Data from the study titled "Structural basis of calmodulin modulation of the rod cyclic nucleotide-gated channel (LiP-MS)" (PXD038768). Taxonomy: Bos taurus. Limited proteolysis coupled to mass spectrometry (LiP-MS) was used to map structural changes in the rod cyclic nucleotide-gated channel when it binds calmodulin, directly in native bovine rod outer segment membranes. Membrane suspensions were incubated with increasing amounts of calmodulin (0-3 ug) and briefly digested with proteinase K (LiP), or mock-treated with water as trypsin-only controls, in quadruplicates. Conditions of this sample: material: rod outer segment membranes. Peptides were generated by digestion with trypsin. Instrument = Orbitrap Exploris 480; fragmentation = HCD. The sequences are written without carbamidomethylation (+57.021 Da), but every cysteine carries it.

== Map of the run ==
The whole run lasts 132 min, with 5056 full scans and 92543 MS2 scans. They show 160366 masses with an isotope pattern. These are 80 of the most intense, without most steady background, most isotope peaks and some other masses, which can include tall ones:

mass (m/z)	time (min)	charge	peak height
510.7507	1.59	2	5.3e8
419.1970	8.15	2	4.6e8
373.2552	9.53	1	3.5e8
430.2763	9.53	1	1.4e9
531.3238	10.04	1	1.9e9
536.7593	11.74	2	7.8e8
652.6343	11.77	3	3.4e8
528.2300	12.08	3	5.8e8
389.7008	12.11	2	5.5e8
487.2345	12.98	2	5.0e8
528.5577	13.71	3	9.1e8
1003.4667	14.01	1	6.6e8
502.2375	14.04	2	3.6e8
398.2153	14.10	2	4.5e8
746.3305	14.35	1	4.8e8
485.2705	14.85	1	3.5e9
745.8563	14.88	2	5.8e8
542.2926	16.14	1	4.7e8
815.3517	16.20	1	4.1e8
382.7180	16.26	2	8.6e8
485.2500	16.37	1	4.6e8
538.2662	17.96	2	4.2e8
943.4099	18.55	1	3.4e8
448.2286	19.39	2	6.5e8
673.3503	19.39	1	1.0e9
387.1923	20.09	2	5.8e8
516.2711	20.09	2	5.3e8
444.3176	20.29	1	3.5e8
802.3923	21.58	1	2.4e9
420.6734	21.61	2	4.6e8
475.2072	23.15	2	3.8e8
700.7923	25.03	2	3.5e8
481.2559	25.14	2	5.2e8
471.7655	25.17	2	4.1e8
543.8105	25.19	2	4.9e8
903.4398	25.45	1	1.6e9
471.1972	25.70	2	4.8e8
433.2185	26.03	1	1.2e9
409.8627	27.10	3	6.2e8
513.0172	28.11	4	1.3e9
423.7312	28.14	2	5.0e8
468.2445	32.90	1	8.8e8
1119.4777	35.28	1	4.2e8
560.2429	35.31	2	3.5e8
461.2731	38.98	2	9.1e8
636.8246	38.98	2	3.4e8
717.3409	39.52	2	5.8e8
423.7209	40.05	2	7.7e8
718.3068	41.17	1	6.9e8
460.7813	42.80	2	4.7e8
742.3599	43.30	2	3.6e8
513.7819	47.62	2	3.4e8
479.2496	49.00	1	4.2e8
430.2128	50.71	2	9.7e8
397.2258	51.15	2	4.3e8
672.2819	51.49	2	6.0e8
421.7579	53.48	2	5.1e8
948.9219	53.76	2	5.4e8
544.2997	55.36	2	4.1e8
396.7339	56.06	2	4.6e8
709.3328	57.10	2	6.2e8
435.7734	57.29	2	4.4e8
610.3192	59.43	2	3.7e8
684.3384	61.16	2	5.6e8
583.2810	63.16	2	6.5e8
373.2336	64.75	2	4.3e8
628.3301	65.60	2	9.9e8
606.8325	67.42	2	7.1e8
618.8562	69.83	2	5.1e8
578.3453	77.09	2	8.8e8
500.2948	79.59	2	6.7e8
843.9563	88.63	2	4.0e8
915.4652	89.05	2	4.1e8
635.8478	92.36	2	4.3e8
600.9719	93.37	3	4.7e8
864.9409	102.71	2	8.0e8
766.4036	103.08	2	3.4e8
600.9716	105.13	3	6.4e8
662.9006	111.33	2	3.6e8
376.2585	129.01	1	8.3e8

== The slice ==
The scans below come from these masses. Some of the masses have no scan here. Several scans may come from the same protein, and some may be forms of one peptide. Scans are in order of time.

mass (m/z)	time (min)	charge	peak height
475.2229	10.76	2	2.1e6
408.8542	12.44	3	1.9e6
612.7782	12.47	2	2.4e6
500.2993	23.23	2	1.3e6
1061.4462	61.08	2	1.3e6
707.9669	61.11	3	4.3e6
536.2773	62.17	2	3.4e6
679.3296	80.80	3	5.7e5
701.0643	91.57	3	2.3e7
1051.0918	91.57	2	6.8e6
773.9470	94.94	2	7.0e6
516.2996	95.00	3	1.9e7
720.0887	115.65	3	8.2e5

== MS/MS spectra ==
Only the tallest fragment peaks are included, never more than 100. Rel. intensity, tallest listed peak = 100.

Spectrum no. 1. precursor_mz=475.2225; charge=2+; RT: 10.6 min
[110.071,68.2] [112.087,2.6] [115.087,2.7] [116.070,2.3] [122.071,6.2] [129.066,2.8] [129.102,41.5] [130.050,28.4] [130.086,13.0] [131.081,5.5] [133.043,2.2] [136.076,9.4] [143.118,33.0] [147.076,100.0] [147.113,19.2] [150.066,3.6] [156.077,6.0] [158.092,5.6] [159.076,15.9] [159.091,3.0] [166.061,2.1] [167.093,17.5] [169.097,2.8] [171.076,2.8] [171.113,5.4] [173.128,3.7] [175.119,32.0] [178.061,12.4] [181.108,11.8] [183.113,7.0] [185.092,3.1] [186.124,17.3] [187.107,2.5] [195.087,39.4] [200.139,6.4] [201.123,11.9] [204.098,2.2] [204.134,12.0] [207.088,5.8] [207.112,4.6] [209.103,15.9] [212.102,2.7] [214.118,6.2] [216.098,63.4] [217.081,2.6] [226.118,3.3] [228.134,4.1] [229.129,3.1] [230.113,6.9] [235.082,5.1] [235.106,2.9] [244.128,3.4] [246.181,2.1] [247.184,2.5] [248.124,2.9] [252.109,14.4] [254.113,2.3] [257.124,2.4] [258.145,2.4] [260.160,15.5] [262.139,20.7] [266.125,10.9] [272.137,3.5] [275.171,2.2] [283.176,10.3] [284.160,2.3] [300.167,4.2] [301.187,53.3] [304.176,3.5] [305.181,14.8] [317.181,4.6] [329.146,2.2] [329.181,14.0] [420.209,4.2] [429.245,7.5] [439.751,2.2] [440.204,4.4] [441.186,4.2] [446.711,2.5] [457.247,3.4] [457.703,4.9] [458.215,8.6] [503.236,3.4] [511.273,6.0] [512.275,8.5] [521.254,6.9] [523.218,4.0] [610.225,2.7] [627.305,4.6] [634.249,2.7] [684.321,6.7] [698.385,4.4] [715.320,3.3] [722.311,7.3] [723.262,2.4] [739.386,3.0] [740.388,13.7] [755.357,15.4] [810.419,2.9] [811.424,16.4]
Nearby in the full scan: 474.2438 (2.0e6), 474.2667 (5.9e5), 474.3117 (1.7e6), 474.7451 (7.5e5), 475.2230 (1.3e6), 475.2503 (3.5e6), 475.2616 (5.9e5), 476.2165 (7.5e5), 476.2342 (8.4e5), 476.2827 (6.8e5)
Call: GHAYTDTGK
ID confidence: 0.99
Ions assigned:
immonium H 110.07
y1-H2O 129.10
b2 195.09
y1 147.11
a2 167.09
y2-H2O 186.12
y7 755.36
y3 305.18
y1-NH3 130.09
y2 204.13
b3 266.13
immonium Y 136.08
y5 521.25
y6 684.32
y4 420.21
y2-NH3 187.11
y8²⁺ 446.71

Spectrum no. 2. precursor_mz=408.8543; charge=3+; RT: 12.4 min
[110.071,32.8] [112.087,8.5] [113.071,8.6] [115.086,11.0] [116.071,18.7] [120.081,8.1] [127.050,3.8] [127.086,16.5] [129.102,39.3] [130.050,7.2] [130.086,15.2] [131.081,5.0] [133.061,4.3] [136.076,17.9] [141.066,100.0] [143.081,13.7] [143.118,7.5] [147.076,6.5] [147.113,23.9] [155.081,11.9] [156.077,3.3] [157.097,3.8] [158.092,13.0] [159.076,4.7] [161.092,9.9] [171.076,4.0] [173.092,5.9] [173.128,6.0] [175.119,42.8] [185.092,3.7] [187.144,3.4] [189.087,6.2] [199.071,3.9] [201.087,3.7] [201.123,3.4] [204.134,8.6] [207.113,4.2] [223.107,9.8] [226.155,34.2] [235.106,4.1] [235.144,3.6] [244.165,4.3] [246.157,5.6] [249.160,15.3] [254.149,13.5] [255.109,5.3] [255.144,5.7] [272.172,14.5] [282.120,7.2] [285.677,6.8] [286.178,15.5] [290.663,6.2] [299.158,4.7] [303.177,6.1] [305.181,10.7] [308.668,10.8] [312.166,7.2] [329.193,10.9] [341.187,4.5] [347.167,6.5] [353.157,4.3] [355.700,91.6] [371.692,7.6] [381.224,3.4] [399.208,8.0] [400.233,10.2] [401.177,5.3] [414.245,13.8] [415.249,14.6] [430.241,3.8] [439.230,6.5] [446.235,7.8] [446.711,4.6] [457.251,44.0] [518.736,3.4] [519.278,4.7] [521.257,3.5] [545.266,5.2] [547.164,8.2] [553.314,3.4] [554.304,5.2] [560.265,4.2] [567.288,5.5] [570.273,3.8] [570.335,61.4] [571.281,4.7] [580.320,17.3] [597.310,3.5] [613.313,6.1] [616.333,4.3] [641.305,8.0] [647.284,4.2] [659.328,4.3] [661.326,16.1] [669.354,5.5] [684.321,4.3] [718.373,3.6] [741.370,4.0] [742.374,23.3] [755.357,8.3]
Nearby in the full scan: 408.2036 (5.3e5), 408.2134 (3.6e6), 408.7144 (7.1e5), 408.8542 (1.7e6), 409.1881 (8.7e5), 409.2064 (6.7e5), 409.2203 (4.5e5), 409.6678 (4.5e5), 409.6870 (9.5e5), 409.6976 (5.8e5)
Against scan 1, this peptide measures about 275.11 Da heavier. Shared peaks include scan 1's y1, y2, y3, y5, y6, y7 and y8²⁺.
Call: STSGHAYTDTGK
ID confidence: 0.90
Ions assigned:
y1-H2O 129.10
immonium H 110.07
y1 147.11
immonium Y 136.08
y1-NH3 130.09
y3 305.18
a2 161.09
y2 204.13
y7 755.36
b2 189.09
y8²⁺ 446.71
y6 684.32
b2-H2O 171.08
y5 521.26
y10²⁺ 518.74

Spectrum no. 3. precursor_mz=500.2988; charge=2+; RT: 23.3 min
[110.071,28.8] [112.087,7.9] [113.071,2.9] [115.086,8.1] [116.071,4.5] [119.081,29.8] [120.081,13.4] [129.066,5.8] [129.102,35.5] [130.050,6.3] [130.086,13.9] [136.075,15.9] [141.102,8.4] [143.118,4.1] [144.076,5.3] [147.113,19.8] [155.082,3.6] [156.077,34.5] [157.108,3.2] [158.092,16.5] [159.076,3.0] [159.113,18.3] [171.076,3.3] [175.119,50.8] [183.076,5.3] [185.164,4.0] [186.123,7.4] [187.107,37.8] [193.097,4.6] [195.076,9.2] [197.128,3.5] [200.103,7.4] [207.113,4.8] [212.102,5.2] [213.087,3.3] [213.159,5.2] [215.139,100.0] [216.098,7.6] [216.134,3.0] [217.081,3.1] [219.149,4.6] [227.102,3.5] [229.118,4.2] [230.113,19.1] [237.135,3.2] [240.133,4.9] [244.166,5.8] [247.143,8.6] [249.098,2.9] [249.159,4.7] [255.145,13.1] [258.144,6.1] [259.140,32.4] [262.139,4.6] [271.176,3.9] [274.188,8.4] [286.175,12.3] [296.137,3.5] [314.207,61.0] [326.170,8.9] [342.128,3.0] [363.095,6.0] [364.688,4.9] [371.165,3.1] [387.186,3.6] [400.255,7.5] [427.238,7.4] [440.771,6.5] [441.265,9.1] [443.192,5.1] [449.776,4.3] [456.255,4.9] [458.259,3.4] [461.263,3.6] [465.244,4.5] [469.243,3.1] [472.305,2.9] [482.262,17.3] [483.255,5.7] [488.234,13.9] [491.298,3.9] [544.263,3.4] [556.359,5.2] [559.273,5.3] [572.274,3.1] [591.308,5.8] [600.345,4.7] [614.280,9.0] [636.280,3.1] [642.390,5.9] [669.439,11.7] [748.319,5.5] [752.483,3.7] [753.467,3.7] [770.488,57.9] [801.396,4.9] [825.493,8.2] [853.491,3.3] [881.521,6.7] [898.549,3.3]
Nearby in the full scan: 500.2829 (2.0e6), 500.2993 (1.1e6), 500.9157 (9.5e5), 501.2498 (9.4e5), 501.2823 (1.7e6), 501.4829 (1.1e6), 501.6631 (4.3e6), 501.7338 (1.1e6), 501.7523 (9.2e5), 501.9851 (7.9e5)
Call: TQTLRPGVK
ID confidence: 0.99
Ions assigned:
y7 770.49
y1-H2O 129.10
y1 147.11
b2 230.11
y1-NH3 130.09
y3-NH3 286.18
y6 669.44
y8-NH3²⁺ 441.27
a8 825.49
immonium R-NH3 112.09
y4 400.26
y8-NH3 881.52
y8-H2O²⁺ 440.77
b2-H2O 212.10
y5 556.36
b5 600.35
y8²⁺ 449.78
parent-H2O²⁺ 491.30
y7-NH3 753.47
y7-H2O 752.48
y8 898.55
b8 853.49
b2-NH3 213.09

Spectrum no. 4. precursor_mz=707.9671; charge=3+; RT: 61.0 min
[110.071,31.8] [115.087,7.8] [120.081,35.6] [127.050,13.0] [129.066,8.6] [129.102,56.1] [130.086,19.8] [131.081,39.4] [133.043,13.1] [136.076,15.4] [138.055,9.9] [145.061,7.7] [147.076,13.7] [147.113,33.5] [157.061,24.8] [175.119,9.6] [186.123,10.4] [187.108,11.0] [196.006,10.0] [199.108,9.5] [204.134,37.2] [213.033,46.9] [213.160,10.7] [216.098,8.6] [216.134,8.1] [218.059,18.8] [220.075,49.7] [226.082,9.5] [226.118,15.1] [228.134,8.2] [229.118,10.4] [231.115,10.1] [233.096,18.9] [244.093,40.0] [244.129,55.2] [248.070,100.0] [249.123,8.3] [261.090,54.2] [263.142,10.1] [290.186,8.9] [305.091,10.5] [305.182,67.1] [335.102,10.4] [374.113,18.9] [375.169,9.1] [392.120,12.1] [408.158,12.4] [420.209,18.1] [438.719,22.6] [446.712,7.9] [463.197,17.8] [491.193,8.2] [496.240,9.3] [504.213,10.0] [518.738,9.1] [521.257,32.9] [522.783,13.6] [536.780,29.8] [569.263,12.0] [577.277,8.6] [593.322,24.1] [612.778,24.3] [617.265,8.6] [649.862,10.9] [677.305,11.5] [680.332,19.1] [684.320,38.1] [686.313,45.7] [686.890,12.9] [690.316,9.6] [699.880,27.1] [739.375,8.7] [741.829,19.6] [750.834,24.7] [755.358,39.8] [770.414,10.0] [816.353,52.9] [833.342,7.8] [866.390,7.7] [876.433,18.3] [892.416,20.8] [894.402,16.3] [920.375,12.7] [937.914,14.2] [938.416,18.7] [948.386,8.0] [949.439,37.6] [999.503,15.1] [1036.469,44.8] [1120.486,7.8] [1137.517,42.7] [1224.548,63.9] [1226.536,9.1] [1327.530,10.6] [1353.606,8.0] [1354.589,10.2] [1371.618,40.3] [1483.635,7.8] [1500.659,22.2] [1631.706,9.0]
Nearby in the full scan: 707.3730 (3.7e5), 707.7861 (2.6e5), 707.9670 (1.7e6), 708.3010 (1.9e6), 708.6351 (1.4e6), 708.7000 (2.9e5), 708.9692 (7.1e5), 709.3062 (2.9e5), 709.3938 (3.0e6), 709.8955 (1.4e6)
Compared with scan 2, the neutral mass is about 897.34 Da heavier. Recurring here: that scan's y1, y2, y3, y5, y6, y7, y8²⁺ and y10²⁺.
Call: SCSGVMEFSTSGHAYTDTGK
ID confidence: 0.99
Ions assigned:
b2 248.07
y3 305.18
y12 1224.55
y1-H2O 129.10
internal SGV 244.13
internal ME 261.09
y15²⁺ 816.35
a2 220.08
y13²⁺ 686.31
y10 1036.47
y11 1137.52
y13 1371.62
y7 755.36
y6 684.32
y9 949.44
y2 204.13
immonium F 120.08
y1 147.11
y5 521.26
immonium H 110.07
y14²⁺ 750.83
y12²⁺ 612.78
y14 1500.66
y8 892.42
y1-NH3 130.09
y14-H2O²⁺ 741.83
b4-H2O 374.11
internal ME-CO 233.10
y18²⁺ iso1 938.42
y4 420.21
a5 463.20
y17²⁺ 894.40
immonium Y 136.08
internal SGV-H2O 226.12
y18²⁺ 937.91
immonium C(cam) 133.04
internal SG-H2O 127.05
internal MEF 408.16
b4 392.12
y11²⁺ 569.26
y13-H2O²⁺ 677.31
y2-NH3 187.11
internal CSG 305.09
y2-H2O 186.12
b3 335.10
y13-NH3 1354.59
internal VM 231.12
y10²⁺ 518.74
internal SGVM 375.17
y15 1631.71
b5 491.19
y13-H2O 1353.61
y8²⁺ 446.71
y14-NH3 1483.64
y11-NH3 1120.49
internal SG 145.06

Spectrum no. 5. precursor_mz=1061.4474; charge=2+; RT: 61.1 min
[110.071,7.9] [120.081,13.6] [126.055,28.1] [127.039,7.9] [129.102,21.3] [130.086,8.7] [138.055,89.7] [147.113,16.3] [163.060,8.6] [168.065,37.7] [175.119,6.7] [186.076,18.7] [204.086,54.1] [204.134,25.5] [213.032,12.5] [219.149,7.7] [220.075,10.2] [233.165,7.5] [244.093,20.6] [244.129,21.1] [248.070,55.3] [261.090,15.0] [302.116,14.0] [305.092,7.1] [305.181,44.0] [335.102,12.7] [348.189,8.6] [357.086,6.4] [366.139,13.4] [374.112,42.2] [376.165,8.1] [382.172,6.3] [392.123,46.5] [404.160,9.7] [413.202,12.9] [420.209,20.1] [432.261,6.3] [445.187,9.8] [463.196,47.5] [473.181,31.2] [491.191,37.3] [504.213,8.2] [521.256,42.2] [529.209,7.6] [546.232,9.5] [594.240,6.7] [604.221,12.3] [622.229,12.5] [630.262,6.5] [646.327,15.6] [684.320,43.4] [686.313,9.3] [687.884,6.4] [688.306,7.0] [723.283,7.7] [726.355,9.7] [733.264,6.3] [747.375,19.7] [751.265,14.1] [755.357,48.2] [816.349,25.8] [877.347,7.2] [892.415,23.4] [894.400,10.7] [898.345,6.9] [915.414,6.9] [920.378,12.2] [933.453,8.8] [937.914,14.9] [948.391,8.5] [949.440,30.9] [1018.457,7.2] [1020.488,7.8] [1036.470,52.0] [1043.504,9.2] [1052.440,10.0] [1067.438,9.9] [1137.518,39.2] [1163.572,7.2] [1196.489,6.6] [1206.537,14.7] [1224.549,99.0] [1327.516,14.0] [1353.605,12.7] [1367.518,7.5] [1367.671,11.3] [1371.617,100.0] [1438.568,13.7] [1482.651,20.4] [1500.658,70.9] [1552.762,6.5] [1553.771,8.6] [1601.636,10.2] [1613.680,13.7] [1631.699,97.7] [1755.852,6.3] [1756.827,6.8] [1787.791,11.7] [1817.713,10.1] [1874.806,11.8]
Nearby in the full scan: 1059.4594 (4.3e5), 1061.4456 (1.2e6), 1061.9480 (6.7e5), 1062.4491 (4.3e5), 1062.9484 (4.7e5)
The same neutral mass as scan 4, in a different charge state and at about the same time. Recurring here: that scan's y12, y13, y13²⁺, y14, y15, y15²⁺, y17²⁺ and y18²⁺.
Call: SCSGVMEFSTSGHAYTDTGK
ID confidence: 0.99
Ions assigned:
y13 1371.62
y12 1224.55
y15 1631.70
y14 1500.66
b2 248.07
y10 1036.47
y7 755.36
a5 463.20
b4 392.12
y3 305.18
y6 684.32
b4-H2O 374.11
y5 521.26
y11 1137.52
b5 491.19
b5-H2O 473.18
y9 949.44
y15²⁺ 816.35
y2 204.13
y8 892.42
y1-H2O 129.10
internal SGV 244.13
y14-H2O 1482.65
y4 420.21
y1 147.11
internal ME 261.09
y18²⁺ 937.91
y12-H2O 1206.54
y15-H2O 1613.68
b14 1438.57
immonium F 120.08
b3 335.10
y13-H2O 1353.61
b6 622.23
b6-H2O 604.22
y18 1874.81
y17 1787.79
y17²⁺ 894.40
b15 1601.64
a2 220.08
b17 1817.71
parent-H2O²⁺ 1052.44
internal CSGV 404.16
y13²⁺ 686.31
y1-NH3 130.09
immonium H 110.07
y10-H2O 1018.46
internal CSG 305.09
b8 898.35
a6 594.24
b7-H2O 733.26

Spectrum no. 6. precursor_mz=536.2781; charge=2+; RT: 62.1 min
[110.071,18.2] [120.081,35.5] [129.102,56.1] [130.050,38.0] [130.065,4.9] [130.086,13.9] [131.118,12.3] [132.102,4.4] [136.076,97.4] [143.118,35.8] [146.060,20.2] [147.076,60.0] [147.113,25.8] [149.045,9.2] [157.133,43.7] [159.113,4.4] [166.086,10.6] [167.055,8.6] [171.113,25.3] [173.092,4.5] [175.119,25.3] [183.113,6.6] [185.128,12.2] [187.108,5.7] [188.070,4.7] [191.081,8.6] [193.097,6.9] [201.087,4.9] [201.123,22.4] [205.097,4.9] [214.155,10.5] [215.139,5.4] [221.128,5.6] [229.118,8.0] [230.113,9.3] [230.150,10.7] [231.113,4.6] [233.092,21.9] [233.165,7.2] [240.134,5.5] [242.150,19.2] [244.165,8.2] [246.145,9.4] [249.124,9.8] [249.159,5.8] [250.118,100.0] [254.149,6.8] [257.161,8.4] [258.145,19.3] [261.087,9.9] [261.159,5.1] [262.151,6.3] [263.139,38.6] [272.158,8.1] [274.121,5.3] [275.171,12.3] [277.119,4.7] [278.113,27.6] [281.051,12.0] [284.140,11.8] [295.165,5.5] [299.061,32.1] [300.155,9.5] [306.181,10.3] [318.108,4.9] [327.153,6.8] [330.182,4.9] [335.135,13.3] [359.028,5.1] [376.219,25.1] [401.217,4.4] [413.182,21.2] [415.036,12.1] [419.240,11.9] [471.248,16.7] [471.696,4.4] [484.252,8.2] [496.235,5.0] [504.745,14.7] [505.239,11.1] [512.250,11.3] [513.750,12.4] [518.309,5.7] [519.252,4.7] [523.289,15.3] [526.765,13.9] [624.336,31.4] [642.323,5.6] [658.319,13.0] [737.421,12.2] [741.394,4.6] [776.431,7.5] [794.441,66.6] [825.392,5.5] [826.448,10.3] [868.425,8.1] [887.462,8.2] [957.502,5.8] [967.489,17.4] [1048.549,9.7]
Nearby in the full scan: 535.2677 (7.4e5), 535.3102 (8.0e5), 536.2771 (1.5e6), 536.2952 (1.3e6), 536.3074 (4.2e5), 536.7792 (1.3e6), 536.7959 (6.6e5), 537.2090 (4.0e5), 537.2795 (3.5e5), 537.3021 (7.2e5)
Call: NYGLTFTQK
ID confidence: 0.99
Ions assigned:
a2 250.12
immonium Y 136.08
y7 794.44
y1-H2O 129.10
immonium F 120.08
y5 624.34
b2 278.11
y1 147.11
y3 376.22
y2-NH3 258.15
y4 523.29
y1-NH3 130.09
b3 335.14
y2 275.17
y6 737.42
b2-NH3 261.09
y2-H2O 257.16
internal GLT 272.16
y7-H2O 776.43
internal GLT-H2O 254.15
y8 957.50
b3-NH3 318.11

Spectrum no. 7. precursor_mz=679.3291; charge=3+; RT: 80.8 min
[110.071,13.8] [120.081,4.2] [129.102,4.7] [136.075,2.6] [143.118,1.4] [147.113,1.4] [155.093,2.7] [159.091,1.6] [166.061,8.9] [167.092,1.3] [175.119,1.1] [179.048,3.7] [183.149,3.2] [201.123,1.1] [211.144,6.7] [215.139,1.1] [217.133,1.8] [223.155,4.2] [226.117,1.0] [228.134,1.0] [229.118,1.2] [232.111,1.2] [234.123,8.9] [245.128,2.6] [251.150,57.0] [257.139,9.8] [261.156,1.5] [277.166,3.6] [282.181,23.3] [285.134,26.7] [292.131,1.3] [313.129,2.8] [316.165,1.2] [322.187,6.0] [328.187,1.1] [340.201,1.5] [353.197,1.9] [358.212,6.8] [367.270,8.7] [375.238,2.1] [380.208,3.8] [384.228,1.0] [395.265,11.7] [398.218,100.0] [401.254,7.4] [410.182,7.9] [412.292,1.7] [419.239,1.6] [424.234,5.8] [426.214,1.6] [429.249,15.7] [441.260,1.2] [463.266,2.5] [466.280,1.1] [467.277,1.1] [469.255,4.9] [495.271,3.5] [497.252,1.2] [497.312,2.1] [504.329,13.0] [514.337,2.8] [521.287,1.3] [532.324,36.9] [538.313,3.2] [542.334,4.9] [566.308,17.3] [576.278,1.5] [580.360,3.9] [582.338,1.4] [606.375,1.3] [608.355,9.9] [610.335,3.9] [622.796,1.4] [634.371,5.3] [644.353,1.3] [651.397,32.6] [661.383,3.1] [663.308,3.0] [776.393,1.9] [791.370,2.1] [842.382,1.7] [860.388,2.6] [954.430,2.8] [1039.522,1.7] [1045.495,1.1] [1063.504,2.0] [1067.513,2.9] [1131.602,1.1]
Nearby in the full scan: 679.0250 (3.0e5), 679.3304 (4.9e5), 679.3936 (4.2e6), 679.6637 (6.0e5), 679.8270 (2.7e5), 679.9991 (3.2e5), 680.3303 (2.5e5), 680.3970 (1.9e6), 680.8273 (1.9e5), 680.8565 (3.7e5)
Call: KWNTDNTLGTEISWENK
ID confidence: 0.90
Ions assigned:
y1-H2O 129.10
y5 663.31
b7 860.39
y9 1063.50
y6 776.39
b7-H2O 842.38
immonium W 159.09
y2 261.16
y4 576.28
y1 147.11
y9-H2O 1045.50

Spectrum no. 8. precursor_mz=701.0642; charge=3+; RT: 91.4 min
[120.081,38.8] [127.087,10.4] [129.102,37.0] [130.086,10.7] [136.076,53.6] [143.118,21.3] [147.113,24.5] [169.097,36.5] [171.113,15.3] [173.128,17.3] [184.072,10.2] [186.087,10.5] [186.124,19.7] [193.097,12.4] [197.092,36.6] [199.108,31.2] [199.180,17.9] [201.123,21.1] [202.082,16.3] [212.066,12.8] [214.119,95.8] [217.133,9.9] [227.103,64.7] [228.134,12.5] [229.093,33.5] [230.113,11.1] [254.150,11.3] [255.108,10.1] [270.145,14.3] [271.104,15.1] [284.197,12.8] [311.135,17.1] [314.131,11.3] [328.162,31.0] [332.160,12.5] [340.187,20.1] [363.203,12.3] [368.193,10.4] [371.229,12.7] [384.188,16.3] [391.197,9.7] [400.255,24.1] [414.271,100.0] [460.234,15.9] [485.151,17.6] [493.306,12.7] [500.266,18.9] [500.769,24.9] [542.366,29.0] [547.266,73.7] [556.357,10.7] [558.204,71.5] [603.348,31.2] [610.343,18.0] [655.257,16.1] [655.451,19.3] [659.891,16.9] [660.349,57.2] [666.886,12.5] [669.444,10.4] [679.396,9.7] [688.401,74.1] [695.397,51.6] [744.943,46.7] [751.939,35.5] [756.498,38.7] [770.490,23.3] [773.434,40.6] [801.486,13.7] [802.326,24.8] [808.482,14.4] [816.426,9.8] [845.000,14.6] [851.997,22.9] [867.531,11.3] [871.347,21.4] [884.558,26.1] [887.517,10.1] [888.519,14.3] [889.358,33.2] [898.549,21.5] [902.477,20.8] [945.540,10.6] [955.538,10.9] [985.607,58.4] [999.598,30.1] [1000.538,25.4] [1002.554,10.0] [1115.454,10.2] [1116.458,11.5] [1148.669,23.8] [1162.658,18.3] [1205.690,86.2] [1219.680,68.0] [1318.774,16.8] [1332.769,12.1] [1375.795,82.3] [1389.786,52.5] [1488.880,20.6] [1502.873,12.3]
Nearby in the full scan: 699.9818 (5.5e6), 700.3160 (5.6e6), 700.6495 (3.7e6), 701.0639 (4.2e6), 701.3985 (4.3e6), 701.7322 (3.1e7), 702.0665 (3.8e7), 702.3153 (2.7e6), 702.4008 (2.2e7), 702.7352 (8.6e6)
Relative to scan 3, this peptide measures about 1101.59 Da heavier. Recurring here: that scan's y1, y4, y5, y6, y7 and y8.
Call: VNNASLIGLGYTQTLRPGVK
ID confidence: 0.99
Ions assigned:
b2 214.12
y11 1219.68
immonium Y 136.08
y13 1389.79
y13²⁺ 695.40
y1-H2O 129.10
b2-NH3 197.09
y14²⁺ 751.94
b3 328.16
y9 999.60
y1 147.11
y4 400.26
y7 770.49
y16²⁺ 852.00
y8 898.55
a2 186.12
y10 1162.66
y11²⁺ 610.34
b3-NH3 311.14
y15²⁺ 808.48
internal LIG 284.20
internal SLIG 371.23
internal GLG 228.13
y12²⁺ 666.89
y14 1502.87
y12 1332.77
internal PGV 254.15
y5 556.36
y1-NH3 130.09
y6 669.44
y17²⁺ 887.52
internal GLGY 391.20

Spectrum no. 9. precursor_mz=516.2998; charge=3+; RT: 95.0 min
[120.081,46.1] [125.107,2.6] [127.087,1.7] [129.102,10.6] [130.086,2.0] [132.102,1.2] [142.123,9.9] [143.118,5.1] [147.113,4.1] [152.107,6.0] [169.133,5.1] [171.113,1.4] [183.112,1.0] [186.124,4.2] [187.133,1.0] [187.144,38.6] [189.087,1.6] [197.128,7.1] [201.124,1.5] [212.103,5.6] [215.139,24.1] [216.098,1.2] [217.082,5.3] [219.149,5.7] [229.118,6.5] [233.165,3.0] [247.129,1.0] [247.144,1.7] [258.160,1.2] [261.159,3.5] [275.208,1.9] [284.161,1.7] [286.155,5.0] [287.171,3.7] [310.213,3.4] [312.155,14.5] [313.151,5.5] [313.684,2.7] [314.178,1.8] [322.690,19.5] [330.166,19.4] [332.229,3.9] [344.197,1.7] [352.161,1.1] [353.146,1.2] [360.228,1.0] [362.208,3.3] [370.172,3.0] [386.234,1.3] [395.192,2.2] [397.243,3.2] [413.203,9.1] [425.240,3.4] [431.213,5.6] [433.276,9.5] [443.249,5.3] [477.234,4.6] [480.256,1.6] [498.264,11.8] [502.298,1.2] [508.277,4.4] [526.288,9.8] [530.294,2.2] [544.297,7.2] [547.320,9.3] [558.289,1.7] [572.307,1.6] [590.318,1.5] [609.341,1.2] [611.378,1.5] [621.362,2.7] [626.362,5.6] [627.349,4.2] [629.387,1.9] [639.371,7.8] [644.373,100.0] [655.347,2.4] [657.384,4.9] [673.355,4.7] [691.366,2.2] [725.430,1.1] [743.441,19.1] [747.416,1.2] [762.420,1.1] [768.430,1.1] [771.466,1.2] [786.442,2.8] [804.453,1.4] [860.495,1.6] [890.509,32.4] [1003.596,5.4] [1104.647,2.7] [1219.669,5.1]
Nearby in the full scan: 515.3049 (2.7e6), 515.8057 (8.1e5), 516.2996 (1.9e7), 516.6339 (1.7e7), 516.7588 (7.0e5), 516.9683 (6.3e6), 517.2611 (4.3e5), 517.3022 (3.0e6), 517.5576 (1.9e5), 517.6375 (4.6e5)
Call: LTLDTIFVPNTGKK
ID confidence: 0.99
Ions assigned:
y6 644.37
immonium F 120.08
a2 187.14
y8 890.51
b2 215.14
y6²⁺ 322.69
internal TLD 330.17
y7 743.44
internal TLD-H2O 312.16
internal PNTGK 498.26
y1-H2O 129.10
b5-H2O 526.29
y4 433.28
y5 547.32
b6-H2O 639.37
b5 544.30
b2-H2O 197.13
internal LD 229.12
internal FV-CO 219.15
internal TLDT 431.21
y6-H2O 626.36
internal PN 212.10
internal PNT 313.15
y9 1003.60
internal DT 217.08
b4 443.25
y11 1219.67
b6 657.38
internal DTIF 477.23
internal GK 186.12
y6-NH3 627.35
y1 147.11
y3 332.23
internal TGK 287.17
internal IF 261.16
b3-H2O 310.21
b4-H2O 425.24
internal TIF 362.21
internal PNTG 370.17
internal IF-CO 233.17
b7-H2O 786.44
y10 1104.65
y6-H2O²⁺ 313.68
y5-NH3 530.29
y1-NH3 130.09
y2 275.21
a6 629.39
y6-NH3²⁺ 314.18
internal FVP 344.20
internal FV 247.14
internal DT-CO 189.09
internal LD-CO 201.12
b7 804.45
y9²⁺ 502.30
internal NT 216.10
y7-H2O 725.43
internal IFV 360.23

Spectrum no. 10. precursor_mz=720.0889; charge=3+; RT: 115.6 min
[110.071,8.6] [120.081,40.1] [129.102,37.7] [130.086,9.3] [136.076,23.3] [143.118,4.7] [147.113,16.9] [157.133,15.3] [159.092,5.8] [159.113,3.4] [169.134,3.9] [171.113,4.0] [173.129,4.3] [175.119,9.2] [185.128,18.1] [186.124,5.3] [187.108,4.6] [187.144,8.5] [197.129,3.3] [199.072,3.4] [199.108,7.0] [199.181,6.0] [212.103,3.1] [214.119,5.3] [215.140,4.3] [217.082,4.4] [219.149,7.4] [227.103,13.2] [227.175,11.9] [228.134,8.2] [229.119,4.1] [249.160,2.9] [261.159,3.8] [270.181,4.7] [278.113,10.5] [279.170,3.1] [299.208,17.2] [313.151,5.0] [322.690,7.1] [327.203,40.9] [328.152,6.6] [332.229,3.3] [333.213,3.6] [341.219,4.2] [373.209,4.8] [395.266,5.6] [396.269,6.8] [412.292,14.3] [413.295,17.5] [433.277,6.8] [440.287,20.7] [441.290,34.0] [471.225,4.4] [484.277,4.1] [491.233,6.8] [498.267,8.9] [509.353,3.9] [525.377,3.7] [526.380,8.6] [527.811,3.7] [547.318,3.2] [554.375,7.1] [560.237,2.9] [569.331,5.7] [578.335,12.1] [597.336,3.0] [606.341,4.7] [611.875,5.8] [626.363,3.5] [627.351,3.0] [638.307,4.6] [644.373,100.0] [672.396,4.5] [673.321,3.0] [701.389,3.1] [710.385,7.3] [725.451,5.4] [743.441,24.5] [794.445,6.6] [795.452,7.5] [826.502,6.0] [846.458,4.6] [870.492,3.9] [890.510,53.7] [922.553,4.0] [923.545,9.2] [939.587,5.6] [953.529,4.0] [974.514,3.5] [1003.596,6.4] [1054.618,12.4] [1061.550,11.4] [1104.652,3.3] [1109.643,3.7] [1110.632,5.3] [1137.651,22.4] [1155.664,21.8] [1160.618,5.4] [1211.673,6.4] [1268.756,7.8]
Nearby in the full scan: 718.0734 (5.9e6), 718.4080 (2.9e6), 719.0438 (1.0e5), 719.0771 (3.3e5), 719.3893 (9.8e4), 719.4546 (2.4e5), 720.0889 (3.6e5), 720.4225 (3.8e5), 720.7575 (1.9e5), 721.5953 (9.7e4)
Compared with scan 9, the neutral mass is about 611.37 Da heavier. Shared peaks include scan 9's y3, y4, y5, y6, y6²⁺, y7, y8 and y9. Shifted by that mass: that scan's b2 to 826.50 (b8 here), b4 to 1054.62 (b10 here), b5 to 1155.66 (b11 here), b6 to 1268.76 (b12 here).
Call: LAEGLKLTLDTIFVPNTGKK
ID confidence: 0.99
Ions assigned:
y6 644.37
y8 890.51
immonium F 120.08
y1-H2O 129.10
y7 743.44
b11-H2O 1137.65
b11 1155.66
b2 185.13
internal GLK 299.21
y1 147.11
a2 157.13
internal GLKL 412.29
b10 1054.62
b11²⁺ 578.34
y1-NH3 130.09
internal PNTGK 498.27
internal LT-CO 187.14
b12 1268.76
y6²⁺ 322.69
y4 433.28
y9 1003.60
b8 826.50
b11-H2O²⁺ 569.33
b9 939.59
b7 725.45
internal GK 186.12
internal PNT 313.15
internal GL-CO 143.12
internal DT 217.08
internal LT 215.14
internal LD 229.12
b5 484.28
b9-NH3 922.55
internal GL 171.11
internal VP-CO 169.13
internal IF 261.16
b10²⁺ 527.81
y6-H2O 626.36
internal DT-H2O 199.07
internal VP 197.13
y3 332.23
y5 547.32
internal PN 212.10
y6-NH3 627.35

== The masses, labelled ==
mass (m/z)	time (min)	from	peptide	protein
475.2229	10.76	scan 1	GHAYTDTGK	VDAC3
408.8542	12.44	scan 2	STSGHAYTDTGK	VDAC3
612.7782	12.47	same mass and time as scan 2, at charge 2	STSGHAYTDTGK	VDAC3
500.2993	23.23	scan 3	TQTLRPGVK	VDAC3 (or a close relative)
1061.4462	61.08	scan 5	SCSGVMEFSTSGHAYTDTGK	a variant or close relative of VDAC3
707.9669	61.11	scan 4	SCSGVMEFSTSGHAYTDTGK	a variant or close relative of VDAC3
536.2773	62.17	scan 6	NYGLTFTQK	VDAC3
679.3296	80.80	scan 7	KWNTDNTLGTEISWENK	VDAC3
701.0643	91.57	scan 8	VNNASLIGLGYTQTLRPGVK	VDAC3
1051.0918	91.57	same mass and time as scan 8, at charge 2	VNNASLIGLGYTQTLRPGVK	VDAC3
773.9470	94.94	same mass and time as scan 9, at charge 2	LTLDTIFVPNTGKK	VDAC3
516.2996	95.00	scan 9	LTLDTIFVPNTGKK	VDAC3
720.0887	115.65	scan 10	LAEGLKLTLDTIFVPNTGKK	VDAC3

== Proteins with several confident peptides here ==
- Scans 1, 2, 3, 4, 5, 6, 7, 8, 9 and 10: 9 peptides of Non-selective voltage-gated ion channel VDAC3 (VDAC3, Q9MZ13) or of its close relatives.